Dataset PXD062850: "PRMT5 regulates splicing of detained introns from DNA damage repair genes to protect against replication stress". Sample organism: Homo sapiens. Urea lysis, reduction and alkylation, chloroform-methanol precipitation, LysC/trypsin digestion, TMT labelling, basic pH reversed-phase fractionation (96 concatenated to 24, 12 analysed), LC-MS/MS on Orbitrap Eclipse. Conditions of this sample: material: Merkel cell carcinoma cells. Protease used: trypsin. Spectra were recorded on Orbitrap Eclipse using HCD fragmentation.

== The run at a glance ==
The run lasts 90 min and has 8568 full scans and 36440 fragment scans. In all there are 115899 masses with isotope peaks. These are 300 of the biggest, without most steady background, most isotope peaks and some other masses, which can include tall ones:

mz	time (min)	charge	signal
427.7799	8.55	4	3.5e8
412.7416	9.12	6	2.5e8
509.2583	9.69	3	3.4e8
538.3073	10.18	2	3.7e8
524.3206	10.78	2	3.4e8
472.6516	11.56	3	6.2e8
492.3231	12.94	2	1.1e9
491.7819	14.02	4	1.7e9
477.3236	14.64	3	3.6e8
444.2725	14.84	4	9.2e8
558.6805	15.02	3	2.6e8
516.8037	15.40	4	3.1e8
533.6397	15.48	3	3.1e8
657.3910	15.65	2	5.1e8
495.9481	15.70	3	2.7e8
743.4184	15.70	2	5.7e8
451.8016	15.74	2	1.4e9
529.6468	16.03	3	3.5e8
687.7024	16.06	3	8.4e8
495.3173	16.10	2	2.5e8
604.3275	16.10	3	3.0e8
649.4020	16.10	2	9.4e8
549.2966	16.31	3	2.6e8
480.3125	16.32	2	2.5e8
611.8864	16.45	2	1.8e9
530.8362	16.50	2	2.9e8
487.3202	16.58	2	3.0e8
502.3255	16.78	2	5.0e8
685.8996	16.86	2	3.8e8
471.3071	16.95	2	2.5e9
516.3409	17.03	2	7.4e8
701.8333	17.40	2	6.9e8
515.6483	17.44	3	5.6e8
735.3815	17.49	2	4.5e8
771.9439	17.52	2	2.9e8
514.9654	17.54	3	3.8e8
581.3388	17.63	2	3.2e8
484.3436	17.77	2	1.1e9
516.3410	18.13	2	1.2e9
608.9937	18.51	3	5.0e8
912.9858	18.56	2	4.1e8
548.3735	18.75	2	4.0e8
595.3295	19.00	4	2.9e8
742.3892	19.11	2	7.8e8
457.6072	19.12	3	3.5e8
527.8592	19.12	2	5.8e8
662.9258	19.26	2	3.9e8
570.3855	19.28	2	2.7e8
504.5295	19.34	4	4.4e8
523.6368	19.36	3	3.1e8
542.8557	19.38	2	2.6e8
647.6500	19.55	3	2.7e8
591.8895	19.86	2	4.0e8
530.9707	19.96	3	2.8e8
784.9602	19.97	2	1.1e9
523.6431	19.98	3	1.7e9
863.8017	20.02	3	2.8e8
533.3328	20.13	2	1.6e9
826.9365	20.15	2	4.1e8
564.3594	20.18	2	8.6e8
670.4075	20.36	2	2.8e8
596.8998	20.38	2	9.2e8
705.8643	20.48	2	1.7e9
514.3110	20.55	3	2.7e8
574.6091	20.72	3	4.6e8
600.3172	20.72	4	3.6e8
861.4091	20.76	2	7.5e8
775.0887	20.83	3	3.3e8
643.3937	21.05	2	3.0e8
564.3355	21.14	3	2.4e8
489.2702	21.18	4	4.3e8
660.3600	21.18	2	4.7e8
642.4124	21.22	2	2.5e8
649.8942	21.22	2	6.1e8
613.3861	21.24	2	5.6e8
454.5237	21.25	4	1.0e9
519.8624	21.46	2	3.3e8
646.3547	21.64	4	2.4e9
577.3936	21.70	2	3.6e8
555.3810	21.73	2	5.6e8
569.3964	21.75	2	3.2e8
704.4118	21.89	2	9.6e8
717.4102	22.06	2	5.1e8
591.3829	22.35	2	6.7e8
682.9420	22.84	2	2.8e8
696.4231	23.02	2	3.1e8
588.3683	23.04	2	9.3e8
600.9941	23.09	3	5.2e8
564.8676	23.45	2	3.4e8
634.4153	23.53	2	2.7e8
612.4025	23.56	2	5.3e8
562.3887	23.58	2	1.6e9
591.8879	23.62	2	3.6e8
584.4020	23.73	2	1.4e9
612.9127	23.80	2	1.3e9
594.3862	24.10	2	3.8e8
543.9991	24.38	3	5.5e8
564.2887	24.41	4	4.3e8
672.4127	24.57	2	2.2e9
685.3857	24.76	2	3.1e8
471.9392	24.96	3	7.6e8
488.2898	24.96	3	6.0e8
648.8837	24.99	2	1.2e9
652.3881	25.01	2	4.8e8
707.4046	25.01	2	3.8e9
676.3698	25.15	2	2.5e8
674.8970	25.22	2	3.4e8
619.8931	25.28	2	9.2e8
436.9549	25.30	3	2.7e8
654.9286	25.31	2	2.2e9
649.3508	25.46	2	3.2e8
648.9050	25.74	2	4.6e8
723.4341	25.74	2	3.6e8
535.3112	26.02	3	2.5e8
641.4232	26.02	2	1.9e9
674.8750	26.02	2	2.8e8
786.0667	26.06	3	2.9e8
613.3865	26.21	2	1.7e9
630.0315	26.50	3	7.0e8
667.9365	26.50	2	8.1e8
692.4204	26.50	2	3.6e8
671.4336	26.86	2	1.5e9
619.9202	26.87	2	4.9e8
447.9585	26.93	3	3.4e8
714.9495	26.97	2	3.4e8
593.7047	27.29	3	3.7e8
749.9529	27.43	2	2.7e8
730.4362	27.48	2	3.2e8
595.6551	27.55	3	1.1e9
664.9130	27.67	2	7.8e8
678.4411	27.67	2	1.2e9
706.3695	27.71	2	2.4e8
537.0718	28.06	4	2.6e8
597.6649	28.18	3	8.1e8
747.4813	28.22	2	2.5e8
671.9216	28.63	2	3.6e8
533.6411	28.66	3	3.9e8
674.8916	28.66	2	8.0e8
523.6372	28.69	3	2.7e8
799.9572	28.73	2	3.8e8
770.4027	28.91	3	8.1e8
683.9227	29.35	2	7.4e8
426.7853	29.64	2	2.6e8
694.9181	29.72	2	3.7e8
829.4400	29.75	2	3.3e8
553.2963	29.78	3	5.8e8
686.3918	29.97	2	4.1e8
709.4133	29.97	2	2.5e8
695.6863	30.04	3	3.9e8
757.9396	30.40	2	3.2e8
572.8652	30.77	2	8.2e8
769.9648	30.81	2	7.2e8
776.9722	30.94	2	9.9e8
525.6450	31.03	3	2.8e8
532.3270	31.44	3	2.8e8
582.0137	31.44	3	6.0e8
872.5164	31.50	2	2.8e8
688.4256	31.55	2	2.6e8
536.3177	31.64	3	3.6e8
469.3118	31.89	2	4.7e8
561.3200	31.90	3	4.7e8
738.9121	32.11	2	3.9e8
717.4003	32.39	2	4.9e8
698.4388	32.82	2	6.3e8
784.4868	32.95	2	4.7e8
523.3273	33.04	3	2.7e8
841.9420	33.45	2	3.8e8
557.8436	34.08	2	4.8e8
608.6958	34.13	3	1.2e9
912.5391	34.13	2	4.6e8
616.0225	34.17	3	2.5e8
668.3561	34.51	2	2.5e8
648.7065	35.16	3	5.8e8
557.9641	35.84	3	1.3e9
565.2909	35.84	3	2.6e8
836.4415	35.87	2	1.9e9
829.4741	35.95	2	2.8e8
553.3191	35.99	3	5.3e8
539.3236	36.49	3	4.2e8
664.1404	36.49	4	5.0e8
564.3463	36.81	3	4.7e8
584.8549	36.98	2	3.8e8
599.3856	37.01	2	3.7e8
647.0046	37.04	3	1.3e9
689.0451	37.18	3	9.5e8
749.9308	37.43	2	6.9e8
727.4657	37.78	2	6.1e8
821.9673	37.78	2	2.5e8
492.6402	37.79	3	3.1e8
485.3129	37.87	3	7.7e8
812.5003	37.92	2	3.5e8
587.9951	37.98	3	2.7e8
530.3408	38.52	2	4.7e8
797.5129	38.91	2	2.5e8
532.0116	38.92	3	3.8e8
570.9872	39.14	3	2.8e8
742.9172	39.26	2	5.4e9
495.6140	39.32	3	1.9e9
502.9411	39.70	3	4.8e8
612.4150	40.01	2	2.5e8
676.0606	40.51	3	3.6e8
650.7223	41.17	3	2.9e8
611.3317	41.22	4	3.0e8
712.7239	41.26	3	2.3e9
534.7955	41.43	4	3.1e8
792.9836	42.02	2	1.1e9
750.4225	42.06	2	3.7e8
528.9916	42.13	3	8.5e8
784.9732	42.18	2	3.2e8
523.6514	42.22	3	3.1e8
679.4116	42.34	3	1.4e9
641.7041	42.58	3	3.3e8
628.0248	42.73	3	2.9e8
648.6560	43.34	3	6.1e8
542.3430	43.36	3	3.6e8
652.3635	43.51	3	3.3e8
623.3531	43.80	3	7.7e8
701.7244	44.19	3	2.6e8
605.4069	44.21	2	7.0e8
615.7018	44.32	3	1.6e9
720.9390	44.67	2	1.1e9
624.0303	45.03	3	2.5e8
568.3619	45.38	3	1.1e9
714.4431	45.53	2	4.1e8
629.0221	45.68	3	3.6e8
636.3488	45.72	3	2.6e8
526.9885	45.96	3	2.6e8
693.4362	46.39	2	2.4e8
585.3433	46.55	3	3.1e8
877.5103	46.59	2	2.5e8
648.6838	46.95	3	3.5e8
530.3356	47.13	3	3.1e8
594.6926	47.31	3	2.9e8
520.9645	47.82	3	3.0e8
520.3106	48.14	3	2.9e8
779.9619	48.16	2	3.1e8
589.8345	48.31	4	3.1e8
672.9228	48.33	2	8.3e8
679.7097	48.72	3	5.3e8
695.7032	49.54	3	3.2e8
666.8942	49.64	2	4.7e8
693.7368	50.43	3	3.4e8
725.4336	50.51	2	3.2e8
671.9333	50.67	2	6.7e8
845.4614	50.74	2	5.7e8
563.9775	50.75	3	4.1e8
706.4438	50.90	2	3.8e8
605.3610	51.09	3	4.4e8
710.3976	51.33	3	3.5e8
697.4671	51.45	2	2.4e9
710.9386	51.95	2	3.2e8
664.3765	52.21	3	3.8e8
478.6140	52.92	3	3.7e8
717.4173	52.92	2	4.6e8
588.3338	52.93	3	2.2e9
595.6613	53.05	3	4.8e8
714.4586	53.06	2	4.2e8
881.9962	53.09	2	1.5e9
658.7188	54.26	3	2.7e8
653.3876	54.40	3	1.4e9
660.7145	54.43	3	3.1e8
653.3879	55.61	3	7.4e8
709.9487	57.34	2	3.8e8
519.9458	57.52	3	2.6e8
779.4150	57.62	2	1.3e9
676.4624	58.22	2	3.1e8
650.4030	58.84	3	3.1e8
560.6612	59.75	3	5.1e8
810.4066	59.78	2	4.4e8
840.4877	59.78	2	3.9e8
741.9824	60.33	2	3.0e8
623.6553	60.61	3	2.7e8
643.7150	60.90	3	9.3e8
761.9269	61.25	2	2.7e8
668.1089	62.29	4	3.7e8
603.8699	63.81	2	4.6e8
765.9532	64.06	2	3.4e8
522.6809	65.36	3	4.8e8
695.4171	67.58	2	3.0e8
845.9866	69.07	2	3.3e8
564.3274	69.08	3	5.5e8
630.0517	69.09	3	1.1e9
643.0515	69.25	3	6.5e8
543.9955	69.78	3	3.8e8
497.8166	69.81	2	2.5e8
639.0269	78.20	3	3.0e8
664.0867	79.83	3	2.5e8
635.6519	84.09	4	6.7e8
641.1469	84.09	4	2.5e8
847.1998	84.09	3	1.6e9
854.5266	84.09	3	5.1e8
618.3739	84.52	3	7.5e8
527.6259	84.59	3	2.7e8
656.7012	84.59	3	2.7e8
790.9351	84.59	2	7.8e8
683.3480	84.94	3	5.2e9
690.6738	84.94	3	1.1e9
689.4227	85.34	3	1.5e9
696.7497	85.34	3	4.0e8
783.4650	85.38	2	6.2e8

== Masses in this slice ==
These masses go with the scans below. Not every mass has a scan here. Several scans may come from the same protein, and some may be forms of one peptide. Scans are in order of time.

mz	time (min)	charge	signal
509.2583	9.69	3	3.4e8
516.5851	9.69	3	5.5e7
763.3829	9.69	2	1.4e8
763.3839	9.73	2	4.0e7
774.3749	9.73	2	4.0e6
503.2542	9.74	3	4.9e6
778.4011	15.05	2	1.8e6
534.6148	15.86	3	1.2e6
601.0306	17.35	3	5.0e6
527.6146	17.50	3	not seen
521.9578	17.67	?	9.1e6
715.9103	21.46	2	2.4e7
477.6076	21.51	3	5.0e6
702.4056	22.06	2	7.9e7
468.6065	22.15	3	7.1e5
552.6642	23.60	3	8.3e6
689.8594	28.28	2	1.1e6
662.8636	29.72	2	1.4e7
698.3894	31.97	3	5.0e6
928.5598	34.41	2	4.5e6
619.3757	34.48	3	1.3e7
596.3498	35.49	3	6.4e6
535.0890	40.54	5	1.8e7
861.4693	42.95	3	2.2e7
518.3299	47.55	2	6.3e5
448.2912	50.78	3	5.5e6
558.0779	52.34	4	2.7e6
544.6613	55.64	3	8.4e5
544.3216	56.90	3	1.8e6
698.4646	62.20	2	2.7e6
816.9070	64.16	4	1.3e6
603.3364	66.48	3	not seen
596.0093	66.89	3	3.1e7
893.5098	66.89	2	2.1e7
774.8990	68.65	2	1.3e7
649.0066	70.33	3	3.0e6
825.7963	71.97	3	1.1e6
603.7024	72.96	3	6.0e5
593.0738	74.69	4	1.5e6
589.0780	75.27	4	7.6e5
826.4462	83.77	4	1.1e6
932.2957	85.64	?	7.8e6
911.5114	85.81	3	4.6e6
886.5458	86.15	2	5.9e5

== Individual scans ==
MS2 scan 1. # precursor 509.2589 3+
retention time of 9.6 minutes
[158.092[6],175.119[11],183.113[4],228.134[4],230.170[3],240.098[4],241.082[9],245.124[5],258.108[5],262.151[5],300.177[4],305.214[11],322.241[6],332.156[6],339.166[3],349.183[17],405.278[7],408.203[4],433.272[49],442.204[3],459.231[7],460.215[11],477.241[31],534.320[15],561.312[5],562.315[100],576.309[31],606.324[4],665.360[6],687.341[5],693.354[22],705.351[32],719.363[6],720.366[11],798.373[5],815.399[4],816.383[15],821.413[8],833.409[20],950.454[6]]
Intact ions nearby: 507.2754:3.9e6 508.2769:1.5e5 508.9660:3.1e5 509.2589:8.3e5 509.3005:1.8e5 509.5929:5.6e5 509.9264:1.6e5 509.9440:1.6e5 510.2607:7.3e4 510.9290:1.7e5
Interpretation: [TMTpro]-QEMQEVQSSR, probability 99%
Protein: Heterogeneous nuclear ribonucleoproteins A2/B1 (HNRNPA2B1, P22626)
Interpreted peaks: 158.09 is y1-17; 175.12 is y1; 228.13 is internal-VQ; 240.10 is internal-QE-18; 245.12 is y2-17; 258.11 is internal-QE; 262.15 is y2; 305.21 is whole tag; 332.16 is y3-17; 349.18 is y3; 405.28 is a1; 408.20 is y7-18^2; 433.27 is b1; 459.23 is y4-18; 460.22 is y4-17; 477.24 is y4; 534.32 is a2; 562.32 is b2; 576.31 is y5; 665.36 is a3; 687.34 is y6-18; 693.35 is b3; 705.35 is y6; 815.40 is y7-18; 816.38 is y7-17; 821.41 is b4; 833.41 is y7; 950.45 is b5

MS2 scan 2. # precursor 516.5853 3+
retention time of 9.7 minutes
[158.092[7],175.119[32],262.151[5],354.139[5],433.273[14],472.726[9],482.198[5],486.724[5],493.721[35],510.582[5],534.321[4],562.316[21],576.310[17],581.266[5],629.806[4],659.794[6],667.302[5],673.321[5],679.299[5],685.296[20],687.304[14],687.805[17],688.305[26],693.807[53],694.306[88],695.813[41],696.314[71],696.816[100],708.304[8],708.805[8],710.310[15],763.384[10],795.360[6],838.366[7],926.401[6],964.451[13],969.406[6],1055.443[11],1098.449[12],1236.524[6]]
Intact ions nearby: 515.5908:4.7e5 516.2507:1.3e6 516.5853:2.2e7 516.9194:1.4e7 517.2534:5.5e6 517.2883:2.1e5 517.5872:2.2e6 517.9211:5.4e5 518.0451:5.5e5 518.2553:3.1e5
Compared with scan 1, this peptide measures about 21.98 Da heavier. The peaks in common include that scan's b1, b2, y1, y2 and y5.
Interpretation: [TMTpro]-QEMQEVQSSR plus a sodium ion in place of a proton (+21.982 Da), site not determined, probability 90%
Protein: Heterogeneous nuclear ribonucleoproteins A2/B1 (HNRNPA2B1, P22626)
Interpreted peaks: 158.09 is y1-17; 175.12 is y1; 262.15 is y2; 433.27 is b1; 493.72 is y8^2; 510.58 is p-18^3; 534.32 is a2; 562.32 is b2; 576.31 is y5; 710.31 is y6-17; 838.37 is y7-17; 969.41 is y8-17; 1098.45 is y9-17

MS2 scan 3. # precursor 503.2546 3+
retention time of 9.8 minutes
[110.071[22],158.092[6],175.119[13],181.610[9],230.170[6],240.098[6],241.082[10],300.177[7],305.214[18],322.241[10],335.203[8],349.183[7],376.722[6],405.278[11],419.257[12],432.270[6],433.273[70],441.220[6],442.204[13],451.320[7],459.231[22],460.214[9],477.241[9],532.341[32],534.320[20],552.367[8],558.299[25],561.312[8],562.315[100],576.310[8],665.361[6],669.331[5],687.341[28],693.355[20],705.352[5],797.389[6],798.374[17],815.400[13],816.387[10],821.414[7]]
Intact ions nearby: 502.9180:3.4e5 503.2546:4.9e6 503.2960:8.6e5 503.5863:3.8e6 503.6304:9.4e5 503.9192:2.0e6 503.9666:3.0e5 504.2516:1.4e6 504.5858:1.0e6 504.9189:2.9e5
Interpretation: unidentified

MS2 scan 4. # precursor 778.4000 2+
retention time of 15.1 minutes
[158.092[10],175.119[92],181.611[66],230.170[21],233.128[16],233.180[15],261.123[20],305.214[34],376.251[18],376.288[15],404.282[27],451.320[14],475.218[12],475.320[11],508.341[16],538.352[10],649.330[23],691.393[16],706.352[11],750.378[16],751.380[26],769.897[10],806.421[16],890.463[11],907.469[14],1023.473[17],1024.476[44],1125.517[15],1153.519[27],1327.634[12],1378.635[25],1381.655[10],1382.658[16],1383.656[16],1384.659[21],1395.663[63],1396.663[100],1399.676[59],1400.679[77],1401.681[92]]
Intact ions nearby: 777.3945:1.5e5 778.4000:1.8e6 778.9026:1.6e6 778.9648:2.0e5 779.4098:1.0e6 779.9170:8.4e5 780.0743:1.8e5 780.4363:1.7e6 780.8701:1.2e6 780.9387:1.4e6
Interpretation: [TMTpro]-VEGSETPYVDR, probability 99%
Protein: Splicing factor ESS-2 homolog (ESS2, Q96DF8)
Interpreted peaks: 158.09 is y1-17; 175.12 is y1; 305.21 is whole tag; 376.29 is a1; 404.28 is b1; 475.22 is y8-17^2; 649.33 is y5; 750.38 is y6; 806.42 is b5; 907.47 is b6; 1023.47 is y9

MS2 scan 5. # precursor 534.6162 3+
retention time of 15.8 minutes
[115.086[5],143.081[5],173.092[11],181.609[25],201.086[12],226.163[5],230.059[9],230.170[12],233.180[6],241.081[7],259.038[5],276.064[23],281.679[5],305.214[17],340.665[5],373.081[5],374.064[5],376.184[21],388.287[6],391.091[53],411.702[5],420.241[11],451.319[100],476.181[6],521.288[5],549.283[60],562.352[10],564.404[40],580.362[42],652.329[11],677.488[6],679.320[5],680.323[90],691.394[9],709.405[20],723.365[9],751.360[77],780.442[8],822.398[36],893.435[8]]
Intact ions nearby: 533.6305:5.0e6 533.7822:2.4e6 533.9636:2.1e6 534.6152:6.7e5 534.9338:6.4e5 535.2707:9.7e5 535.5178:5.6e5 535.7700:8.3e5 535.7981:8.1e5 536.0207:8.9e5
Interpretation: [TMTpro]-DEMAAAEEK[TMTpro], probability 99%
Protein: E3 ubiquitin-protein ligase RNF213 (RNF213, Q63HN8)
Interpreted peaks: 115.09 is internal-AA-28; 143.08 is internal-AA; 173.09 is internal-AE-28; 201.09 is internal-AE; 226.16 is y1^2; 281.68 is y2-18^2; 305.21 is whole tag; 420.24 is b1; 451.32 is y1; 521.29 is a2; 549.28 is b2; 562.35 is y2-18; 580.36 is y2; 652.33 is a3; 680.32 is b3; 691.39 is y3-18; 709.41 is y3; 723.37 is a4; 751.36 is b4; 780.44 is y4; 822.40 is b5; 893.44 is b6

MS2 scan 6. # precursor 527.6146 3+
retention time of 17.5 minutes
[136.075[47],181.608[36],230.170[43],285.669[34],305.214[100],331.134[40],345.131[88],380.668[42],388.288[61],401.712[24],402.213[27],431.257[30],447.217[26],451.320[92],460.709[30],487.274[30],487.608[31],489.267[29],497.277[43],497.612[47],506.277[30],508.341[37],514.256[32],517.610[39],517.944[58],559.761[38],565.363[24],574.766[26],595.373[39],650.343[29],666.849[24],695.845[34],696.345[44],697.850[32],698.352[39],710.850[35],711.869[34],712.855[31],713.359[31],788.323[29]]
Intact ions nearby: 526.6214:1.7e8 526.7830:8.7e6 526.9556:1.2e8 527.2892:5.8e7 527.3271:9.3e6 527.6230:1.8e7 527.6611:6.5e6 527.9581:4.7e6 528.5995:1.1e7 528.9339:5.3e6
Interpretation: [TMTpro]-GC[Carbamidomethyl]EVVVSGK[TMTpro] with a calcium ion in place of two protons (+37.947 Da); the site is not settled, probability 40%
Protein: Small ribosomal subunit protein uS3 (RPS3, P23396), if the peptide is right
Interpreted peaks: 305.21 is whole tag; 451.32 is y1; 508.34 is y2; 595.37 is y3; 788.32 is b4

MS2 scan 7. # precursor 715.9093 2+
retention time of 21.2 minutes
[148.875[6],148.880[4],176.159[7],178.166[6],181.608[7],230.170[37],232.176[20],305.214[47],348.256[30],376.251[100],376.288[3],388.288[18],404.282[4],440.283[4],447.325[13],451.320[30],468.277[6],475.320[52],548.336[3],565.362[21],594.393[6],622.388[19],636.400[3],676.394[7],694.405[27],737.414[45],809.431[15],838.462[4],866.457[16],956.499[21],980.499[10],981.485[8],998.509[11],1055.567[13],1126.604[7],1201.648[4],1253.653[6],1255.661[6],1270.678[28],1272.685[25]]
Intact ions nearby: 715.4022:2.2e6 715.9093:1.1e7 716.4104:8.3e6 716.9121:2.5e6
Interpretation: [TMTpro]-AVFDENK[TMTpro], probability 99%
Protein: Coagulation factor V (F5, P12259)
Interpreted peaks: 305.21 is whole tag; 348.26 is a1; 376.25 is b1; 447.33 is a2; 451.32 is y1; 475.32 is b2; 548.34 is y2-17; 565.36 is y2; 594.39 is a3; 622.39 is b3; 676.39 is y3-18; 694.41 is y3; 737.41 is b4; 809.43 is y4; 838.46 is a5; 866.46 is b5; 956.50 is y5; 980.50 is b6; 1055.57 is y6

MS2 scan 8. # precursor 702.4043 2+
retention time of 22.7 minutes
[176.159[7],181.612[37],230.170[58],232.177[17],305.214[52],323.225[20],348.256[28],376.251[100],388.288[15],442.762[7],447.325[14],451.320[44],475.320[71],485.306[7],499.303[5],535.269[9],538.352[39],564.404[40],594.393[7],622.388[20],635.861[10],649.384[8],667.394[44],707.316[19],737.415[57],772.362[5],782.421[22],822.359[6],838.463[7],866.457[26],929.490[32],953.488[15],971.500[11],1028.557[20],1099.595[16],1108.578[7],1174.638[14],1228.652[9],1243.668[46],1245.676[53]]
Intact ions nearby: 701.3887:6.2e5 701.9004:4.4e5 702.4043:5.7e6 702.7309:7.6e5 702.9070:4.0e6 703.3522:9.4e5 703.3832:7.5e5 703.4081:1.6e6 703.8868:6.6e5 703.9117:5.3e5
Interpretation: [TMTpro]-AVFDESK[TMTpro], probability 99%
Protein: Coagulation factor V (F5, P12259)
Interpreted peaks: 305.21 is whole tag; 348.26 is a1; 376.25 is b1; 447.33 is a2; 451.32 is y1; 475.32 is b2; 538.35 is y2; 594.39 is a3; 622.39 is b3; 649.38 is y3-18; 667.39 is y3; 737.42 is b4; 782.42 is y4; 838.46 is a5; 866.46 is b5; 929.49 is y5; 953.49 is b6; 1028.56 is y6

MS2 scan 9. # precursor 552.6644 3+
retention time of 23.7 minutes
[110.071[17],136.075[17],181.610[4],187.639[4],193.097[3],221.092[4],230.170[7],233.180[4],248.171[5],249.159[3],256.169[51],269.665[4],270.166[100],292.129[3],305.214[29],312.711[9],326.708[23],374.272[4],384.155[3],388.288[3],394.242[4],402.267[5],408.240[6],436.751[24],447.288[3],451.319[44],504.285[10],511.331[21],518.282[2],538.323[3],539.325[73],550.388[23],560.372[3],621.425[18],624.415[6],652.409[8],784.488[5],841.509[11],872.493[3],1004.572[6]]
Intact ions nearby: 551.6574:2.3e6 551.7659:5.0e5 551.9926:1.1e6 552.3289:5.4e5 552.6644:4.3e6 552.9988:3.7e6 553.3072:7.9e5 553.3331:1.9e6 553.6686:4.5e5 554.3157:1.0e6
Interpretation: [TMTpro]-PHIYGYAVK[TMTpro], probability 99%
Protein: Thiol S-methyltransferase TMT1A (TMT1A, Q9H8H3)
Interpreted peaks: 110.07 is H immonium; 136.08 is Y immonium; 193.10 is internal-YG-28; 221.09 is internal-YG; 270.17 is b2^2; 292.13 is internal-GYA; 305.21 is whole tag; 326.71 is b3^2; 374.27 is a1; 384.16 is internal-YGY; 402.27 is b1; 408.24 is b4^2; 436.75 is b5^2; 451.32 is y1; 511.33 is a2; 518.28 is b6^2; 539.33 is b2; 550.39 is y2; 621.43 is y3; 624.42 is a3; 652.41 is b3; 784.49 is y4; 841.51 is y5; 872.49 is b5; 1004.57 is y6

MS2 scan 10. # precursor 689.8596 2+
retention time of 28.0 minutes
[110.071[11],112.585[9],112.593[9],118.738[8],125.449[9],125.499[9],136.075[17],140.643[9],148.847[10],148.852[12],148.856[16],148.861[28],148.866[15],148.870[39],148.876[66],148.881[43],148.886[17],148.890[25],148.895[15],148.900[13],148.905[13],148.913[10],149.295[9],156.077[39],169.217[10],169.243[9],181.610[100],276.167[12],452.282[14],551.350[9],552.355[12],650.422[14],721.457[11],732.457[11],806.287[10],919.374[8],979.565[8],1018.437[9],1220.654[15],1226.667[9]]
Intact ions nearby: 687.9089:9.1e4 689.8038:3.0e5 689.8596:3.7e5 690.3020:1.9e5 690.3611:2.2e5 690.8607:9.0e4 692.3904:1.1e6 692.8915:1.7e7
Interpretation: [TMTpro]-FVVAAGENMH, probability 70%
Protein: Thiol S-methyltransferase TMT1A (TMT1A, Q9H8H3), if the peptide is right
Interpreted peaks: 110.07 is H immonium; 156.08 is y1; 452.28 is b1; 551.35 is b2; 650.42 is b3; 721.46 is b4

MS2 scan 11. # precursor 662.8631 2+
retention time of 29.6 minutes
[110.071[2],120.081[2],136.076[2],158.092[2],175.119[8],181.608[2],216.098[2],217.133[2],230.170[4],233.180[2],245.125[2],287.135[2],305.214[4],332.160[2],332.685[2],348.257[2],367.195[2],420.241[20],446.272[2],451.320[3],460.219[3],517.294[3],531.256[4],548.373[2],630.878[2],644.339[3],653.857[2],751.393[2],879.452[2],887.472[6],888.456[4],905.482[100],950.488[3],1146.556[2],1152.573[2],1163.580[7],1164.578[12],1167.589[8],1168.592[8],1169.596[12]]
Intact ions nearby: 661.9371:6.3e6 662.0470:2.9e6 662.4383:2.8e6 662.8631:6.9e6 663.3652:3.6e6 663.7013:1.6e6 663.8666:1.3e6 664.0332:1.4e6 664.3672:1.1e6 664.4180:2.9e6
Interpretation: [TMTpro]-DPFSQALSR, probability 99%
Protein: Splicing factor ESS-2 homolog (ESS2, Q96DF8)
Interpreted peaks: 120.08 is F immonium; 158.09 is y1-17; 175.12 is y1; 216.10 is internal-SQ; 245.13 is y2-17; 287.14 is internal-SQA; 305.21 is whole tag; 332.16 is internal-PFS; 420.24 is b1; 446.27 is y4; 460.22 is internal-PFSQ; 517.29 is b2; 531.26 is internal-PFSQA; 644.34 is y6-17; 653.86 is p-18^2; 751.39 is b4; 879.45 is b5; 887.47 is y8-18; 888.46 is y8-17; 905.48 is y8; 950.49 is b6

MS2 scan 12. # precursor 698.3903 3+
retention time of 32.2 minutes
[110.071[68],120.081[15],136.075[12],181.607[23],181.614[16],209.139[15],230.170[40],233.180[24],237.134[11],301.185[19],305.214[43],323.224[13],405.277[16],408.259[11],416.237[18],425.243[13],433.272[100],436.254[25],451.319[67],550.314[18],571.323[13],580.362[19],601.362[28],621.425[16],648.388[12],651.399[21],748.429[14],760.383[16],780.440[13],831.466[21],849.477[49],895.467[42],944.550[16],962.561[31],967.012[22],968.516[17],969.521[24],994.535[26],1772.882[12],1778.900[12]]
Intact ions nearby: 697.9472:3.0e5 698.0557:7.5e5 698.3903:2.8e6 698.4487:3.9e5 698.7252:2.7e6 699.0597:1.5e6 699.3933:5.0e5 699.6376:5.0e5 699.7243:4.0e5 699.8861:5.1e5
Interpretation: [TMTpro]-QPAFTIHVDEAEK[TMTpro], probability 99%
Protein: Cyclin-A2 (CCNA2, P20248)
Interpreted peaks: 110.07 is H immonium; 120.08 is F immonium; 209.14 is internal-HV-28; 237.13 is internal-HV; 305.21 is whole tag; 405.28 is a1; 433.27 is b1; 451.32 is y1; 550.31 is b7^2; 580.36 is y2; 601.36 is b3; 651.40 is y3; 748.43 is b4; 780.44 is y4; 831.47 is b5-18; 849.48 is b5; 895.47 is y5; 944.55 is b6-18; 962.56 is b6; 994.54 is y6

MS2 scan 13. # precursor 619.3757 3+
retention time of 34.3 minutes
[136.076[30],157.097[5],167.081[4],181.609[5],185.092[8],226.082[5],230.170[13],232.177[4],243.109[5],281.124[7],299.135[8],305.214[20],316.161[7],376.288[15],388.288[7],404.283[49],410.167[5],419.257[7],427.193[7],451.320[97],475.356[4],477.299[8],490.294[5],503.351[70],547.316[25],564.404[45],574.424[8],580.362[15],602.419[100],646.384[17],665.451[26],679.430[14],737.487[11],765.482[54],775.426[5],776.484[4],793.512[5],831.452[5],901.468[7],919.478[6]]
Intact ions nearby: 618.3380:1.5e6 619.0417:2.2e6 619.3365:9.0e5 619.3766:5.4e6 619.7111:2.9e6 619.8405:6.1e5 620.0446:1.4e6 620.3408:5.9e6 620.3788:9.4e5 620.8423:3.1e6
Interpretation: [TMTpro]-VVVYPSNQTLK[TMTpro], probability 99%
Protein: Probable tRNA(His) guanylyltransferase (THG1L, Q9NWX6)
Interpreted peaks: 136.08 is Y immonium; 157.10 is internal-PS-28; 167.08 is internal-PS-18; 185.09 is internal-PS; 243.11 is internal-NQ; 281.12 is internal-PSN-18; 299.14 is internal-PSN; 305.21 is whole tag; 376.29 is a1; 404.28 is b1; 427.19 is internal-PSNQ; 451.32 is y1; 475.36 is a2; 503.35 is b2; 564.40 is y2; 574.42 is a3; 602.42 is b3; 665.45 is y3; 737.49 is a4; 765.48 is b4; 776.48 is y4-17; 793.51 is y4

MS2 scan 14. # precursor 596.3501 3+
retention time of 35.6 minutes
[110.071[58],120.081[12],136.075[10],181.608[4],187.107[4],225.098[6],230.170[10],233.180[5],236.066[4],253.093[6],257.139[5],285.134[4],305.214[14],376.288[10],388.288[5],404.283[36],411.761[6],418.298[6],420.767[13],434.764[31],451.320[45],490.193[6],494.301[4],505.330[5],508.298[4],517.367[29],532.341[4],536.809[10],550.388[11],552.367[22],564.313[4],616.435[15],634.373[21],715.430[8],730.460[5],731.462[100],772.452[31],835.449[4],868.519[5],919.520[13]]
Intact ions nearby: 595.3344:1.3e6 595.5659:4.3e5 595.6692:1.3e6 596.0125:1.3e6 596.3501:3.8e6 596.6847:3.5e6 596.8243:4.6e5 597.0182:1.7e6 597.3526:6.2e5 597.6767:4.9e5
Interpretation: [TMTpro]-VLVDHFGYTK[TMTpro], probability 99%
Protein: Apolipoprotein B-100 (APOB, P04114)
Interpreted peaks: 110.07 is H immonium; 120.08 is F immonium; 136.08 is Y immonium; 225.10 is internal-DH-28; 253.09 is internal-DH; 257.14 is internal-HF-28; 285.13 is internal-HF; 305.21 is whole tag; 376.29 is a1; 404.28 is b1; 434.76 is b5^2; 451.32 is y1; 508.30 is b6^2; 517.37 is b2; 536.81 is b7^2; 552.37 is y2; 616.44 is b3; 715.43 is y3; 731.46 is b4; 772.45 is y4; 868.52 is b5; 919.52 is y5

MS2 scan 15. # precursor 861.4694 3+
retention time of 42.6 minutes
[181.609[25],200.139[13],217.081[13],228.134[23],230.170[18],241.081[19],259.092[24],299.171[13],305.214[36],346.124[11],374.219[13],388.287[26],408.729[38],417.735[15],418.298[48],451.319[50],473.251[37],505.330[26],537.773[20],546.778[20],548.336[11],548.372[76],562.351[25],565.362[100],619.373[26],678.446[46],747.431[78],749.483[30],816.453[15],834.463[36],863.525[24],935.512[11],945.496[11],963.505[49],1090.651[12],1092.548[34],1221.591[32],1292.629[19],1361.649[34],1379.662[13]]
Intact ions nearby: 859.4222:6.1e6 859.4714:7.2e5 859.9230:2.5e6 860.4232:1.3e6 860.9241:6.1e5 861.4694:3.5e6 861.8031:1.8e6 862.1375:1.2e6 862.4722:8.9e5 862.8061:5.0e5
Interpretation: unknown

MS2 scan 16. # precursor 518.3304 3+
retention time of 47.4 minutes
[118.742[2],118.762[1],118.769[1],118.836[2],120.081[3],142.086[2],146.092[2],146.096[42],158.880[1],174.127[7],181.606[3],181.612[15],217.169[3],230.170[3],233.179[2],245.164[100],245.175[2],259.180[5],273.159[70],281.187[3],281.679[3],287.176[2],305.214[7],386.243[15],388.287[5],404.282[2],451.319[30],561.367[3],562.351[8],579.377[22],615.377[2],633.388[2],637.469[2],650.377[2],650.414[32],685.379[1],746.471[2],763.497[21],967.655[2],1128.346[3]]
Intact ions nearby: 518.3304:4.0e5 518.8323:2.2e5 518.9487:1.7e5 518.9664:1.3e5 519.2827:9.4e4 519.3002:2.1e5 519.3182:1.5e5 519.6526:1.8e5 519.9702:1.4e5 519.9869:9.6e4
Interpretation: unassigned

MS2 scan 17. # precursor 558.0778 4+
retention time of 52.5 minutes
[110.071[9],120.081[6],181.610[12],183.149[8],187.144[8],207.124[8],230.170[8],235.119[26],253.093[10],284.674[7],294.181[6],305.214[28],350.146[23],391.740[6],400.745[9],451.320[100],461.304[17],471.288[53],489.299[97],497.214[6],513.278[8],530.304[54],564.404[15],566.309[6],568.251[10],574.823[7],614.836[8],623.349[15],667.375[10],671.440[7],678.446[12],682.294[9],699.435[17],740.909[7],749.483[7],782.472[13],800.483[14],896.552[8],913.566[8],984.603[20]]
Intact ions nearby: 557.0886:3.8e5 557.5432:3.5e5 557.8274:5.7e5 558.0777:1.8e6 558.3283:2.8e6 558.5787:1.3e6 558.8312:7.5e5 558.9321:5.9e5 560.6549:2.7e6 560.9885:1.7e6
Interpretation: [TMTpro]-PSPLTLAPHDFANIK[TMTpro], probability 99%
Protein: Coatomer subunit beta (COPB1, P53618)
Interpreted peaks: 110.07 is H immonium; 120.08 is F immonium; 207.12 is internal-PH-28; 235.12 is internal-PH; 253.09 is internal-HD; 305.21 is whole tag; 350.15 is internal-PHD; 451.32 is y1; 461.30 is a2; 471.29 is b2-18; 489.30 is b2; 497.21 is internal-PHDF; 564.40 is y2; 566.31 is y7-17^2; 568.25 is internal-PHDFA; 574.82 is y7^2; 614.84 is y8-17^2; 623.35 is y8^2; 667.38 is b10^2; 671.44 is a4; 678.45 is y3; 682.29 is internal-PHDFAN; 699.44 is b4; 740.91 is b11^2; 749.48 is y4; 782.47 is b5-18; 800.48 is b5; 896.55 is y5; 913.57 is b6; 984.60 is b7

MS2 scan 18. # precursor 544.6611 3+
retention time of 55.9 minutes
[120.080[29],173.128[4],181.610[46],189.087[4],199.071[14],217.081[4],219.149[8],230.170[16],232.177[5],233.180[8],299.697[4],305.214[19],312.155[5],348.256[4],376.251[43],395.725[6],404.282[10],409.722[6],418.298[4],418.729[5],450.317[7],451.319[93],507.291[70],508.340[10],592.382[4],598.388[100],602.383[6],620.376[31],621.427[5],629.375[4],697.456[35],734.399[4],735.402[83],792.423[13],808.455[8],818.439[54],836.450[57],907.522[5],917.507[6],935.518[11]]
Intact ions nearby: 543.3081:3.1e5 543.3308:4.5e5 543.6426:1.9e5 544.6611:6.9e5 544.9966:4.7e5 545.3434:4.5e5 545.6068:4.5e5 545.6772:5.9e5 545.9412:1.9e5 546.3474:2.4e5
Interpretation: no confident match

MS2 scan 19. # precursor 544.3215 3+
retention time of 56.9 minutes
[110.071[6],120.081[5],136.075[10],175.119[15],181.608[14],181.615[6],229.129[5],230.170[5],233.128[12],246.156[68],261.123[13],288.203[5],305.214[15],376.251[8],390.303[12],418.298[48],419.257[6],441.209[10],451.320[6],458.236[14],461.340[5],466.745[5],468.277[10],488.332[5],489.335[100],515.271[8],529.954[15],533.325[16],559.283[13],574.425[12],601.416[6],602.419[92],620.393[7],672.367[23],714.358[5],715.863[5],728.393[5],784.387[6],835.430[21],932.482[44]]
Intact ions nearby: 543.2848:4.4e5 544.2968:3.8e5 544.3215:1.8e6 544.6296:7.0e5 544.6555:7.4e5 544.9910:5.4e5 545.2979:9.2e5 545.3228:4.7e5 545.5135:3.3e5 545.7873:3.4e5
Interpretation: [TMTpro]-LALPPYLTPDAR, probability 99%
Protein: Ribosomal protein S6 kinase beta-2 (RPS6KB2, Q9UBS0)
Interpreted peaks: 136.08 is Y immonium; 175.12 is y1; 229.13 is y2-17; 233.13 is internal-PY-28; 246.16 is y2; 261.12 is internal-PY; 305.21 is whole tag; 390.30 is a1; 418.30 is b1; 441.21 is y4-17; 458.24 is y4; 461.34 is a2; 466.75 is y8^2; 489.34 is b2; 515.27 is y9^2; 559.28 is y5; 574.43 is a3; 602.42 is b3; 672.37 is y6; 835.43 is y7; 932.48 is y8

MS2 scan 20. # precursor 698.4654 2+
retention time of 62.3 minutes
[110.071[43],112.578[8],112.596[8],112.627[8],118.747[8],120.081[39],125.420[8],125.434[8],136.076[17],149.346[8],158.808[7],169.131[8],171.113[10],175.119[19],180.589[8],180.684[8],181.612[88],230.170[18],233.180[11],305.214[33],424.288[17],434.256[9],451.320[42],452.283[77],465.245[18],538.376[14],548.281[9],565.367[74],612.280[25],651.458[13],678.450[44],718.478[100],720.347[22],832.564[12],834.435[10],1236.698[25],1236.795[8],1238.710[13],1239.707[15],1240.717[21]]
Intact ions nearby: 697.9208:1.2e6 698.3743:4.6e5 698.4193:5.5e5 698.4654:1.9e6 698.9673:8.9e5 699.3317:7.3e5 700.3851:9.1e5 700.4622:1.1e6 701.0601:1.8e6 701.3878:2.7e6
Interpretation: [TMTpro]-FIIPGLK[TMTpro], probability 85%
Protein: Apolipoprotein B-100 (APOB, P04114)
Interpreted peaks: 120.08 is F immonium; 171.11 is internal-GL; 305.21 is whole tag; 424.29 is a1; 451.32 is y1; 452.28 is b1; 565.37 is b2; 678.45 is b3; 718.48 is y4

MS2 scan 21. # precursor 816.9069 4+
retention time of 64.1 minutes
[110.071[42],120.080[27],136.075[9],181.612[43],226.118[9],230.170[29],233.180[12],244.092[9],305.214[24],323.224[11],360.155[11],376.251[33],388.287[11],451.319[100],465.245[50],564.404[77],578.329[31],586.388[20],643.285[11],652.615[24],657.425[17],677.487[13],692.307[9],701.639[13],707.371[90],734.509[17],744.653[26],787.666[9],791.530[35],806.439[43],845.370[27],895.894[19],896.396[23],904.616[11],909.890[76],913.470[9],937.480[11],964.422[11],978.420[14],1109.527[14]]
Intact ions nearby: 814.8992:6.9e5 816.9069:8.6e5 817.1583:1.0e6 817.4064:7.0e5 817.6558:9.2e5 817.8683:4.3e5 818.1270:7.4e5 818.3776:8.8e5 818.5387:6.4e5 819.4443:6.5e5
Interpretation: [TMTpro]-C[Carbamidomethyl]IEVMGDGC[Carbamidomethyl]LNNEHFEELGGILK[TMTpro] and a sodium ion in place of a proton (+21.982 Da), position not fixed by the fragments, probability 90%
Protein: Importin-5 (IPO5, O00410)
Interpreted peaks: 110.07 is H immonium; 120.08 is F immonium; 305.21 is whole tag; 451.32 is y1; 465.25 is b1; 564.40 is y2; 578.33 is b2; 677.49 is y3; 707.37 is b3; 734.51 is y4; 791.53 is y5; 806.44 is b4; 904.62 is y6; 913.47 is y13^2; 937.48 is b5; 978.42 is b14^2; 1109.53 is b7

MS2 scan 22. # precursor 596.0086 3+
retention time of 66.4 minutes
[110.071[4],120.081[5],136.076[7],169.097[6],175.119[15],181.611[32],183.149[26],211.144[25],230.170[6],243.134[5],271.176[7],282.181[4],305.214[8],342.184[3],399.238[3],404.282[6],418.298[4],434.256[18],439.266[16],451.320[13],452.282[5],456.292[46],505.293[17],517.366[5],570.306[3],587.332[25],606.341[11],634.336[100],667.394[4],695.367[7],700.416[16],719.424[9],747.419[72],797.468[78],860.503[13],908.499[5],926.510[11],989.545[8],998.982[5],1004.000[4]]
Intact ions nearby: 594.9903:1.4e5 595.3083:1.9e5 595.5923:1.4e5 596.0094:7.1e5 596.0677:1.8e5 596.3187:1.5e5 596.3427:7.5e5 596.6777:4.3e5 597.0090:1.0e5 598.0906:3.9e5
Interpretation: [TMTpro]-EAELLEPLMPAIR, probability 99%
Protein: Coatomer subunit beta (COPB1, P53618)
Interpreted peaks: 169.10 is internal-PA; 175.12 is y1; 183.15 is internal-PL-28; 211.14 is internal-PL; 243.13 is internal-EL; 271.18 is y2-17; 282.18 is internal-PAI; 305.21 is whole tag; 342.18 is internal-PLM; 399.24 is y7^2; 434.26 is b1; 439.27 is y4-17; 456.29 is y4; 505.29 is b2; 570.31 is y5-17; 587.33 is y5; 606.34 is a3; 634.34 is b3; 700.42 is y6; 719.42 is a4; 747.42 is b4; 797.47 is y7; 860.50 is b5; 908.50 is y8-18; 926.51 is y8; 989.55 is b6

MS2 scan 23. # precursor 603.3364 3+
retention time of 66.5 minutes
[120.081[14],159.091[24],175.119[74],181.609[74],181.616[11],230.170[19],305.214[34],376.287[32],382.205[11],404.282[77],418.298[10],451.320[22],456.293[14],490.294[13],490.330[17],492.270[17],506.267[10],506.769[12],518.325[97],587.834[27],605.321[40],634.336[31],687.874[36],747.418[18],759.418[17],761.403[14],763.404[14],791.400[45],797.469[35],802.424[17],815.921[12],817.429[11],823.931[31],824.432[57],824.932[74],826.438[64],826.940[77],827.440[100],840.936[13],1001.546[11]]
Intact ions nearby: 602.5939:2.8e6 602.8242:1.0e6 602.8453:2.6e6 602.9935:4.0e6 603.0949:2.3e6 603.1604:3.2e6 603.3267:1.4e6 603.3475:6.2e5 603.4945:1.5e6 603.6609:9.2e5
Against scan 22, the neutral mass is about 21.98 Da heavier. Shared peaks include that scan's b3, b4, y1, y4 and y7.
Interpretation: [TMTpro]-EAELLEPLMPAIR plus a sodium ion in place of a proton (+21.982 Da), site not determined, probability 90%
Protein: Coatomer subunit beta (COPB1, P53618)
Interpreted peaks: 175.12 is y1; 305.21 is whole tag; 456.29 is y4; 587.83 is y10^2; 634.34 is b3; 687.87 is y12^2; 747.42 is b4; 797.47 is y7

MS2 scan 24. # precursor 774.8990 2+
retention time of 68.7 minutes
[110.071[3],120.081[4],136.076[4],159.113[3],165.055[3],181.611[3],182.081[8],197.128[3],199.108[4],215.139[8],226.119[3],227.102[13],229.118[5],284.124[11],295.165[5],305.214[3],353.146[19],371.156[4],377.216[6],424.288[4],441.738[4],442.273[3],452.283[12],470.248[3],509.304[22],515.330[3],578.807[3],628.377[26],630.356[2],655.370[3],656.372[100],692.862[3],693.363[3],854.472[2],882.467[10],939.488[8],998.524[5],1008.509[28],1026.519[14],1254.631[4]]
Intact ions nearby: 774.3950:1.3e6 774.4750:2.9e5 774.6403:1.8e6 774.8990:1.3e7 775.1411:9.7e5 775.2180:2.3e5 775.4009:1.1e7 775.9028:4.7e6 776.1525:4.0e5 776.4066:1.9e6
Interpretation: [TMTpro]-FGFPEGSVELY, probability 99%
Protein: Small ribosomal subunit protein uS3 (RPS3, P23396)
Interpreted peaks: 120.08 is F immonium; 136.08 is Y immonium; 182.08 is y1; 199.11 is internal-PE-28; 227.10 is internal-PE; 229.12 is internal-VE; 284.12 is internal-PEG; 295.17 is y2; 305.21 is whole tag; 371.16 is internal-PEGS; 424.29 is a1; 452.28 is b1; 509.30 is b2; 628.38 is a3; 656.37 is b3; 854.47 is a5; 882.47 is b5; 939.49 is b6; 998.52 is a7; 1008.51 is b7-18; 1026.52 is b7; 1254.63 is b9

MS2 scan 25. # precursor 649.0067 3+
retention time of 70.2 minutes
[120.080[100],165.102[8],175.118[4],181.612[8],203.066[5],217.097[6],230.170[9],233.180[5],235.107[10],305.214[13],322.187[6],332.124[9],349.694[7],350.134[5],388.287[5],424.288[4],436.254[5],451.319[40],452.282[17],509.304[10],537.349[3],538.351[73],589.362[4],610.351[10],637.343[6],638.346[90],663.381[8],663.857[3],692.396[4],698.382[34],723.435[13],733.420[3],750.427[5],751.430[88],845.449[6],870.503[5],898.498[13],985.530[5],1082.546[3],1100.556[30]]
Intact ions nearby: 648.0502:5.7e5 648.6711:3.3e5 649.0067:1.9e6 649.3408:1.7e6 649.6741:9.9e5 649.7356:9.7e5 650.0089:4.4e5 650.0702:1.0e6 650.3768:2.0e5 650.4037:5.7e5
Interpretation: [TMTpro]-FGELFSDFC[Carbamidomethyl]SK[TMTpro], probability 99%
Protein: Mediator of RNA polymerase II transcription subunit 12 (MED12, Q93074)
Interpreted peaks: 120.08 is F immonium; 203.07 is internal-SD; 217.10 is internal-FS-18; 235.11 is internal-FS; 305.21 is whole tag; 332.12 is internal-FSD-18; 349.69 is y3^2; 350.13 is internal-FSD; 424.29 is a1; 451.32 is y1; 452.28 is b1; 509.30 is b2; 538.35 is y2; 610.35 is a3; 638.35 is b3; 698.38 is y3; 723.44 is a4; 733.42 is b4-18; 751.43 is b4; 845.45 is y4; 870.50 is a5; 898.50 is b5; 985.53 is b6; 1082.55 is b7-18; 1100.56 is b7

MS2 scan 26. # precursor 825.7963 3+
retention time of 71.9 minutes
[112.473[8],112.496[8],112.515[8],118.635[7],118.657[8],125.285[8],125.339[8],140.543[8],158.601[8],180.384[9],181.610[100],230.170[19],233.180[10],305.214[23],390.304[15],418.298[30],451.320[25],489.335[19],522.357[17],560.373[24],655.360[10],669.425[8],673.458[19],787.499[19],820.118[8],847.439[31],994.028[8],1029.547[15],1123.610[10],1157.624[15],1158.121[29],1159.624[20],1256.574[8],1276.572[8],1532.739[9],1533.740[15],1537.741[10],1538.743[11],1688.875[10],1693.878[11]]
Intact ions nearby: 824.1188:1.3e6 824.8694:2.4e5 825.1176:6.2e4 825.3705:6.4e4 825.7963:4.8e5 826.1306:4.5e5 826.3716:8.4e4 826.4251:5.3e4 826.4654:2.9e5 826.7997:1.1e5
Interpretation: [TMTpro]-LAALNPESNTAGLDIFAK[TMTpro] + a sodium ion in place of a proton (+21.982 Da) (site open), probability 90%
Protein: Chloride intracellular channel protein 1 (CLIC1, O00299)
Interpreted peaks: 305.21 is whole tag; 390.30 is a1; 418.30 is b1; 451.32 is y1; 489.34 is b2; 522.36 is y2; 560.37 is b3; 669.43 is y3; 673.46 is b4; 787.50 is b5; 820.12 is p-17^3; 994.03 is y16^2; 1029.55 is y17^2; 1688.88 is y13; 1693.88 is b14

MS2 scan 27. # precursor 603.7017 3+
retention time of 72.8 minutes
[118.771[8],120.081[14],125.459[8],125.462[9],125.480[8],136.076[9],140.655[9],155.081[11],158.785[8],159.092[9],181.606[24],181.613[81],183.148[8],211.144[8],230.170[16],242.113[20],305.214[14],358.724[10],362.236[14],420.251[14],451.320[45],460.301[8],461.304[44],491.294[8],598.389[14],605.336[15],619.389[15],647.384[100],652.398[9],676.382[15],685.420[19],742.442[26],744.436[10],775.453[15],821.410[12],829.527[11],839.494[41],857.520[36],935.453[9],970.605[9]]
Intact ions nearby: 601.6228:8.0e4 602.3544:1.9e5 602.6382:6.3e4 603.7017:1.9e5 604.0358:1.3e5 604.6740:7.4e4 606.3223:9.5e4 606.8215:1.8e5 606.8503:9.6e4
Interpretation: [TMTpro]-GVWPLLPGSFK[TMTpro], probability 99%
Protein: Coagulation factor V (F5, P12259)
Interpreted peaks: 120.08 is F immonium; 155.08 is internal-PG; 159.09 is W immonium; 183.15 is internal-PL-28; 211.14 is internal-PL; 242.11 is internal-PGS; 305.21 is whole tag; 362.24 is b1; 420.25 is y5^2; 451.32 is y1; 461.30 is b2; 598.39 is y2; 619.39 is a3; 647.38 is b3; 685.42 is y3; 742.44 is y4; 744.44 is b4; 829.53 is a5; 839.49 is y5; 857.52 is b5; 970.61 is b6

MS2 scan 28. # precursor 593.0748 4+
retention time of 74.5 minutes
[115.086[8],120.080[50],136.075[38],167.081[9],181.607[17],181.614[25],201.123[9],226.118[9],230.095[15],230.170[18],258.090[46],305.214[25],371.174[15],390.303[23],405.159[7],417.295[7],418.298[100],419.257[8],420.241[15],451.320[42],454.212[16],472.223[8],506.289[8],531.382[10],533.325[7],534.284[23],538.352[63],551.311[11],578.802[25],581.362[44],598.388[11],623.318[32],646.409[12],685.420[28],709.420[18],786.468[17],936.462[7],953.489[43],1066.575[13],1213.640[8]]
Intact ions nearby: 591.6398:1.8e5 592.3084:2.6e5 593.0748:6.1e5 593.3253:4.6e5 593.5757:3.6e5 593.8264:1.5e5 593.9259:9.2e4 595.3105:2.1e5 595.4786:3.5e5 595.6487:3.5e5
Interpretation: [TMTpro]-IYQEDIFPC[Carbamidomethyl]LTFSK[TMTpro], probability 99%
Protein: Rab-3A-interacting protein (RAB3IP, Q96QF0)
Interpreted peaks: 120.08 is F immonium; 136.08 is Y immonium; 230.10 is internal-PC[Carbamidomethyl]-28; 258.09 is internal-PC[Carbamidomethyl]; 305.21 is whole tag; 371.17 is internal-PC[Carbamidomethyl]L; 390.30 is a1; 405.16 is internal-FPC[Carbamidomethyl]; 418.30 is b1; 451.32 is y1; 472.22 is internal-PC[Carbamidomethyl]LT; 538.35 is y2; 581.36 is b2; 685.42 is y3; 709.42 is b3; 786.47 is y4; 936.46 is b5-17; 953.49 is b5; 1066.58 is b6; 1213.64 is b7

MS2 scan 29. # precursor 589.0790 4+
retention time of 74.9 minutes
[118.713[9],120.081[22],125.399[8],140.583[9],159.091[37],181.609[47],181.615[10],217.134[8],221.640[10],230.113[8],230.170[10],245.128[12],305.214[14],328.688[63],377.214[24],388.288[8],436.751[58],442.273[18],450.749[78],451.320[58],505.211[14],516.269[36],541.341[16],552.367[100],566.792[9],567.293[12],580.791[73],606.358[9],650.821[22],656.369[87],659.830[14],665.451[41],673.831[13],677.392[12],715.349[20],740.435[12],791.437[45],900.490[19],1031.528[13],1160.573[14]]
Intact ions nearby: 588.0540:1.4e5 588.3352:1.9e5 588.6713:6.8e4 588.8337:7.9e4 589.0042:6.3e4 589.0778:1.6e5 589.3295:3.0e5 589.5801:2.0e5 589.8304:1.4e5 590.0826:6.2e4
Interpretation: [TMTpro]-HVDPFMEWTQIITK[TMTpro], probability 99%
Protein: Mediator of RNA polymerase II transcription subunit 12 (MED12, Q93074)
Interpreted peaks: 120.08 is F immonium; 159.09 is W immonium; 217.13 is internal-PF-28; 221.64 is b1^2; 230.11 is internal-TQ; 245.13 is internal-PF; 305.21 is whole tag; 328.69 is b3^2; 377.21 is b4^2; 442.27 is b1; 450.75 is b5^2; 451.32 is y1; 505.21 is internal-PFME; 516.27 is b6^2; 541.34 is b2; 552.37 is y2; 580.79 is b7^2; 656.37 is b3; 665.45 is y3; 673.83 is b8^2; 715.35 is b9-18^2; 900.49 is b5; 1031.53 is b6; 1160.57 is b7

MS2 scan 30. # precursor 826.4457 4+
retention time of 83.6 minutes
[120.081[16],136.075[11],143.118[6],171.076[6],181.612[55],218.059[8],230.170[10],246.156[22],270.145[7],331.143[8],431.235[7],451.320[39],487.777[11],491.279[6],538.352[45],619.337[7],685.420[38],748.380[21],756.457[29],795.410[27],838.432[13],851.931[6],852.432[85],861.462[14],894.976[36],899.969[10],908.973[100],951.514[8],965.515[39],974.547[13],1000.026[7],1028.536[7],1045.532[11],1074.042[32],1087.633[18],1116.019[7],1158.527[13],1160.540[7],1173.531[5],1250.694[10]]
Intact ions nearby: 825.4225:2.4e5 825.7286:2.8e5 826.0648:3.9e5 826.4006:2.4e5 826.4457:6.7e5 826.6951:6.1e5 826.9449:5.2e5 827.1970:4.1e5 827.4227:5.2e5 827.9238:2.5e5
Interpretation: [TMTpro]-ADQELLLYSHDNIIC[Carbamidomethyl]GITSVAFSK[TMTpro], probability 99%
Protein: Guanine nucleotide-binding protein subunit beta-4 (GNB4, Q9HAV0)
Interpreted peaks: 120.08 is F immonium; 136.08 is Y immonium; 218.06 is internal-C[Carbamidomethyl]G; 331.14 is internal-IC[Carbamidomethyl]G; 451.32 is y1; 491.28 is b2; 538.35 is y2; 619.34 is b3; 685.42 is y3; 748.38 is b4; 756.46 is y4; 795.41 is b11^2; 852.43 is b12^2; 861.46 is b5; 899.97 is b13-18^2; 908.97 is b13^2; 965.52 is b14^2; 974.55 is b6; 1045.53 is b15^2; 1074.04 is b16^2; 1087.63 is b7; 1250.69 is b8

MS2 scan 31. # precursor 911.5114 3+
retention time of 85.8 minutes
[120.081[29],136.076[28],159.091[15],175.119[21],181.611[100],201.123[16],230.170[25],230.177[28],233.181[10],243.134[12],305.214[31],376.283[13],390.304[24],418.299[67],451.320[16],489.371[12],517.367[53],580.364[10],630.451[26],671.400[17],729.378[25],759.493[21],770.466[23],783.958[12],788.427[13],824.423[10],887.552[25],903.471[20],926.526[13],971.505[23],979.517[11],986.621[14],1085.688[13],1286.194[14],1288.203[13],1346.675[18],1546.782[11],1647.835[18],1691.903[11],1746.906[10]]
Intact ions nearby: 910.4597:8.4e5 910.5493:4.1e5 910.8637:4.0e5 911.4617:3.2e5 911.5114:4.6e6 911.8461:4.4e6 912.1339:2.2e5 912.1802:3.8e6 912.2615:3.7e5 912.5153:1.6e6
Interpretation: [TMTpro]-LVLEQVVTSIASVADTAEEK[TMTpro] with a sodium ion in place of a proton (+21.982 Da); the site is not settled, probability 90%
Protein: Importin-5 (IPO5, O00410)
Interpreted peaks: 305.21 is whole tag; 390.30 is a1; 418.30 is b1; 451.32 is y1; 489.37 is a2; 517.37 is b2; 580.36 is y2; 630.45 is b3; 759.49 is b4; 824.42 is y13^2; 887.55 is b5; 986.62 is b6; 1085.69 is b7; 1346.68 is y10; 1546.78 is y12; 1647.84 is y13; 1746.91 is y14

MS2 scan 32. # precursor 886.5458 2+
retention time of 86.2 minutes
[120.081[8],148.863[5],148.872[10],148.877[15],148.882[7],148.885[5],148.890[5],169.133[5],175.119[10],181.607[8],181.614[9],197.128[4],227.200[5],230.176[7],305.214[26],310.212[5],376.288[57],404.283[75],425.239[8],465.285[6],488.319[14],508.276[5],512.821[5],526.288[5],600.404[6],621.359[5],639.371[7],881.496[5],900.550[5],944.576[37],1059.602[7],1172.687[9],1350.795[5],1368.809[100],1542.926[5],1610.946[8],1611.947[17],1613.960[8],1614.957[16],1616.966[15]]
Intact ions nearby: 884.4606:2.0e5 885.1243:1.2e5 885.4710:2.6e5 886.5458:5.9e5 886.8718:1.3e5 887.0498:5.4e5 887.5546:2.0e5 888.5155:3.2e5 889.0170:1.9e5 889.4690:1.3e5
Interpretation: [TMTpro]-VPVLDTLIELVTR, probability 99%
Protein: Lysine-specific demethylase 5B (KDM5B, Q9UGL1)
Interpreted peaks: 169.13 is internal-PV-28; 175.12 is y1; 197.13 is internal-PV; 305.21 is whole tag; 310.21 is internal-PVL; 376.29 is a1; 404.28 is b1; 425.24 is internal-PVLD; 488.32 is y4; 526.29 is internal-PVLDT; 600.40 is b3; 639.37 is internal-PVLDTL; 944.58 is y8; 1059.60 is y9; 1172.69 is y10; 1350.80 is y12-18; 1368.81 is y12

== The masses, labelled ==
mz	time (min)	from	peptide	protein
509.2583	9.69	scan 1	[TMTpro]-QEMQEVQSSR	HNRNPA2B1
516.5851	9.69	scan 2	[TMTpro]-QEMQEVQSSR plus a sodium ion in place of a proton (+21.982 Da), site not determined	HNRNPA2B1
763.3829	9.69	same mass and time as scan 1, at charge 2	[TMTpro]-QEMQEVQSSR	HNRNPA2B1
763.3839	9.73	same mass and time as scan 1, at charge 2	[TMTpro]-QEMQEVQSSR	HNRNPA2B1
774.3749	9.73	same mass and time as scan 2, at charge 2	[TMTpro]-QEMQEVQSSR, carrying a sodium ion in place of a proton (+21.982 Da) at an undetermined site	HNRNPA2B1
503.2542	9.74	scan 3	not assigned	-
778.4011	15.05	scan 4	[TMTpro]-VEGSETPYVDR	ESS2
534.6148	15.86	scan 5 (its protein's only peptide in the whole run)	[TMTpro]-DEMAAAEEK[TMTpro]	RNF213 (rests on one peptide)
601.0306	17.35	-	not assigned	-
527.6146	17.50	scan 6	[TMTpro]-GC[Carbamidomethyl]EVVVSGK[TMTpro] and a calcium ion in place of two protons (+37.947 Da), position not fixed by the fragments (only a guess)	RPS3, if the peptide is right
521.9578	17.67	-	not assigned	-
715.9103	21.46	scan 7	[TMTpro]-AVFDENK[TMTpro]	F5
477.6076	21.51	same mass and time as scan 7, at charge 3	[TMTpro]-AVFDENK[TMTpro]	F5
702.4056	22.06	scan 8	[TMTpro]-AVFDESK[TMTpro]	F5
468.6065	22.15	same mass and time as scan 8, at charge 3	[TMTpro]-AVFDESK[TMTpro]	F5
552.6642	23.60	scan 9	[TMTpro]-PHIYGYAVK[TMTpro]	TMT1A
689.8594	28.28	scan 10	[TMTpro]-FVVAAGENMH (uncertain)	TMT1A, if the peptide is right
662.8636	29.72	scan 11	[TMTpro]-DPFSQALSR	ESS2
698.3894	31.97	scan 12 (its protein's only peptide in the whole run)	[TMTpro]-QPAFTIHVDEAEK[TMTpro]	CCNA2 (rests on one peptide)
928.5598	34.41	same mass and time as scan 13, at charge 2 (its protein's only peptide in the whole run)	[TMTpro]-VVVYPSNQTLK[TMTpro]	THG1L (rests on one peptide)
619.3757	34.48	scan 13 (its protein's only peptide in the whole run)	[TMTpro]-VVVYPSNQTLK[TMTpro]	THG1L (rests on one peptide)
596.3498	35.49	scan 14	[TMTpro]-VLVDHFGYTK[TMTpro]	APOB
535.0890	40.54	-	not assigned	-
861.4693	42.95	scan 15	not assigned	-
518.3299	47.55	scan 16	not assigned	-
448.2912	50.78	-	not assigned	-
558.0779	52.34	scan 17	[TMTpro]-PSPLTLAPHDFANIK[TMTpro]	COPB1
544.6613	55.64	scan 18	not assigned	-
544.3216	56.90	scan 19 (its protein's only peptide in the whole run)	[TMTpro]-LALPPYLTPDAR	RPS6KB2 (rests on one peptide)
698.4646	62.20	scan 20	[TMTpro]-FIIPGLK[TMTpro]	APOB
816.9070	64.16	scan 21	[TMTpro]-C[Carbamidomethyl]IEVMGDGC[Carbamidomethyl]LNNEHFEELGGILK[TMTpro], carrying a sodium ion in place of a proton (+21.982 Da) at an undetermined site	IPO5
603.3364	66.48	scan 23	[TMTpro]-EAELLEPLMPAIR with a sodium ion in place of a proton (+21.982 Da); the site is not settled	COPB1
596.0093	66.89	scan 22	[TMTpro]-EAELLEPLMPAIR	COPB1
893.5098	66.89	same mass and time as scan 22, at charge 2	[TMTpro]-EAELLEPLMPAIR	COPB1
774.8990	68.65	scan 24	[TMTpro]-FGFPEGSVELY	RPS3
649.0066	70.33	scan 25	[TMTpro]-FGELFSDFC[Carbamidomethyl]SK[TMTpro]	MED12
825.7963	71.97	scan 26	[TMTpro]-LAALNPESNTAGLDIFAK[TMTpro], carrying a sodium ion in place of a proton (+21.982 Da) at an undetermined site	CLIC1
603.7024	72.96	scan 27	[TMTpro]-GVWPLLPGSFK[TMTpro]	F5
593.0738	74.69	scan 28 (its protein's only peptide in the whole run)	[TMTpro]-IYQEDIFPC[Carbamidomethyl]LTFSK[TMTpro]	RAB3IP (rests on one peptide)
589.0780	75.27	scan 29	[TMTpro]-HVDPFMEWTQIITK[TMTpro]	MED12
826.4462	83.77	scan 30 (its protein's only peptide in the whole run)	[TMTpro]-ADQELLLYSHDNIIC[Carbamidomethyl]GITSVAFSK[TMTpro]	GNB4 (rests on one peptide)
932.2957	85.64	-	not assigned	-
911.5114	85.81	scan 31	[TMTpro]-LVLEQVVTSIASVADTAEEK[TMTpro] and a sodium ion in place of a proton (+21.982 Da), position not fixed by the fragments	IPO5
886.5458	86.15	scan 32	[TMTpro]-VPVLDTLIELVTR	KDM5B

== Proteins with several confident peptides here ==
- Scans 4 and 11: 2 peptides of Splicing factor ESS-2 homolog (ESS2, Q96DF8). These scans cover residues 254-262 and 328-338 of its 476 residues.
- Scans 7, 8 and 27: 3 peptides of Coagulation factor V (F5, P12259). These scans cover residues 216-222, 549-555 and 1860-1870 of its 2224 residues.
- Scans 14 and 20: 2 peptides of Apolipoprotein B-100 (APOB, P04114). These scans cover residues 733-742 and 3730-3736 of its 4563 residues.
- Scans 17, 22 and 23: 2 peptides of Coatomer subunit beta (COPB1, P53618). These scans cover residues 129-141 and 772-786 of its 953 residues.
- Scans 21 and 31: 2 peptides of Importin-5 (IPO5, O00410). These scans cover residues 507-526 and 776-798 of its 1097 residues.
- Scans 25 and 29: 2 peptides of Mediator of RNA polymerase II transcription subunit 12 (MED12, Q93074). These scans cover residues 179-192 and 989-999 of its 2177 residues.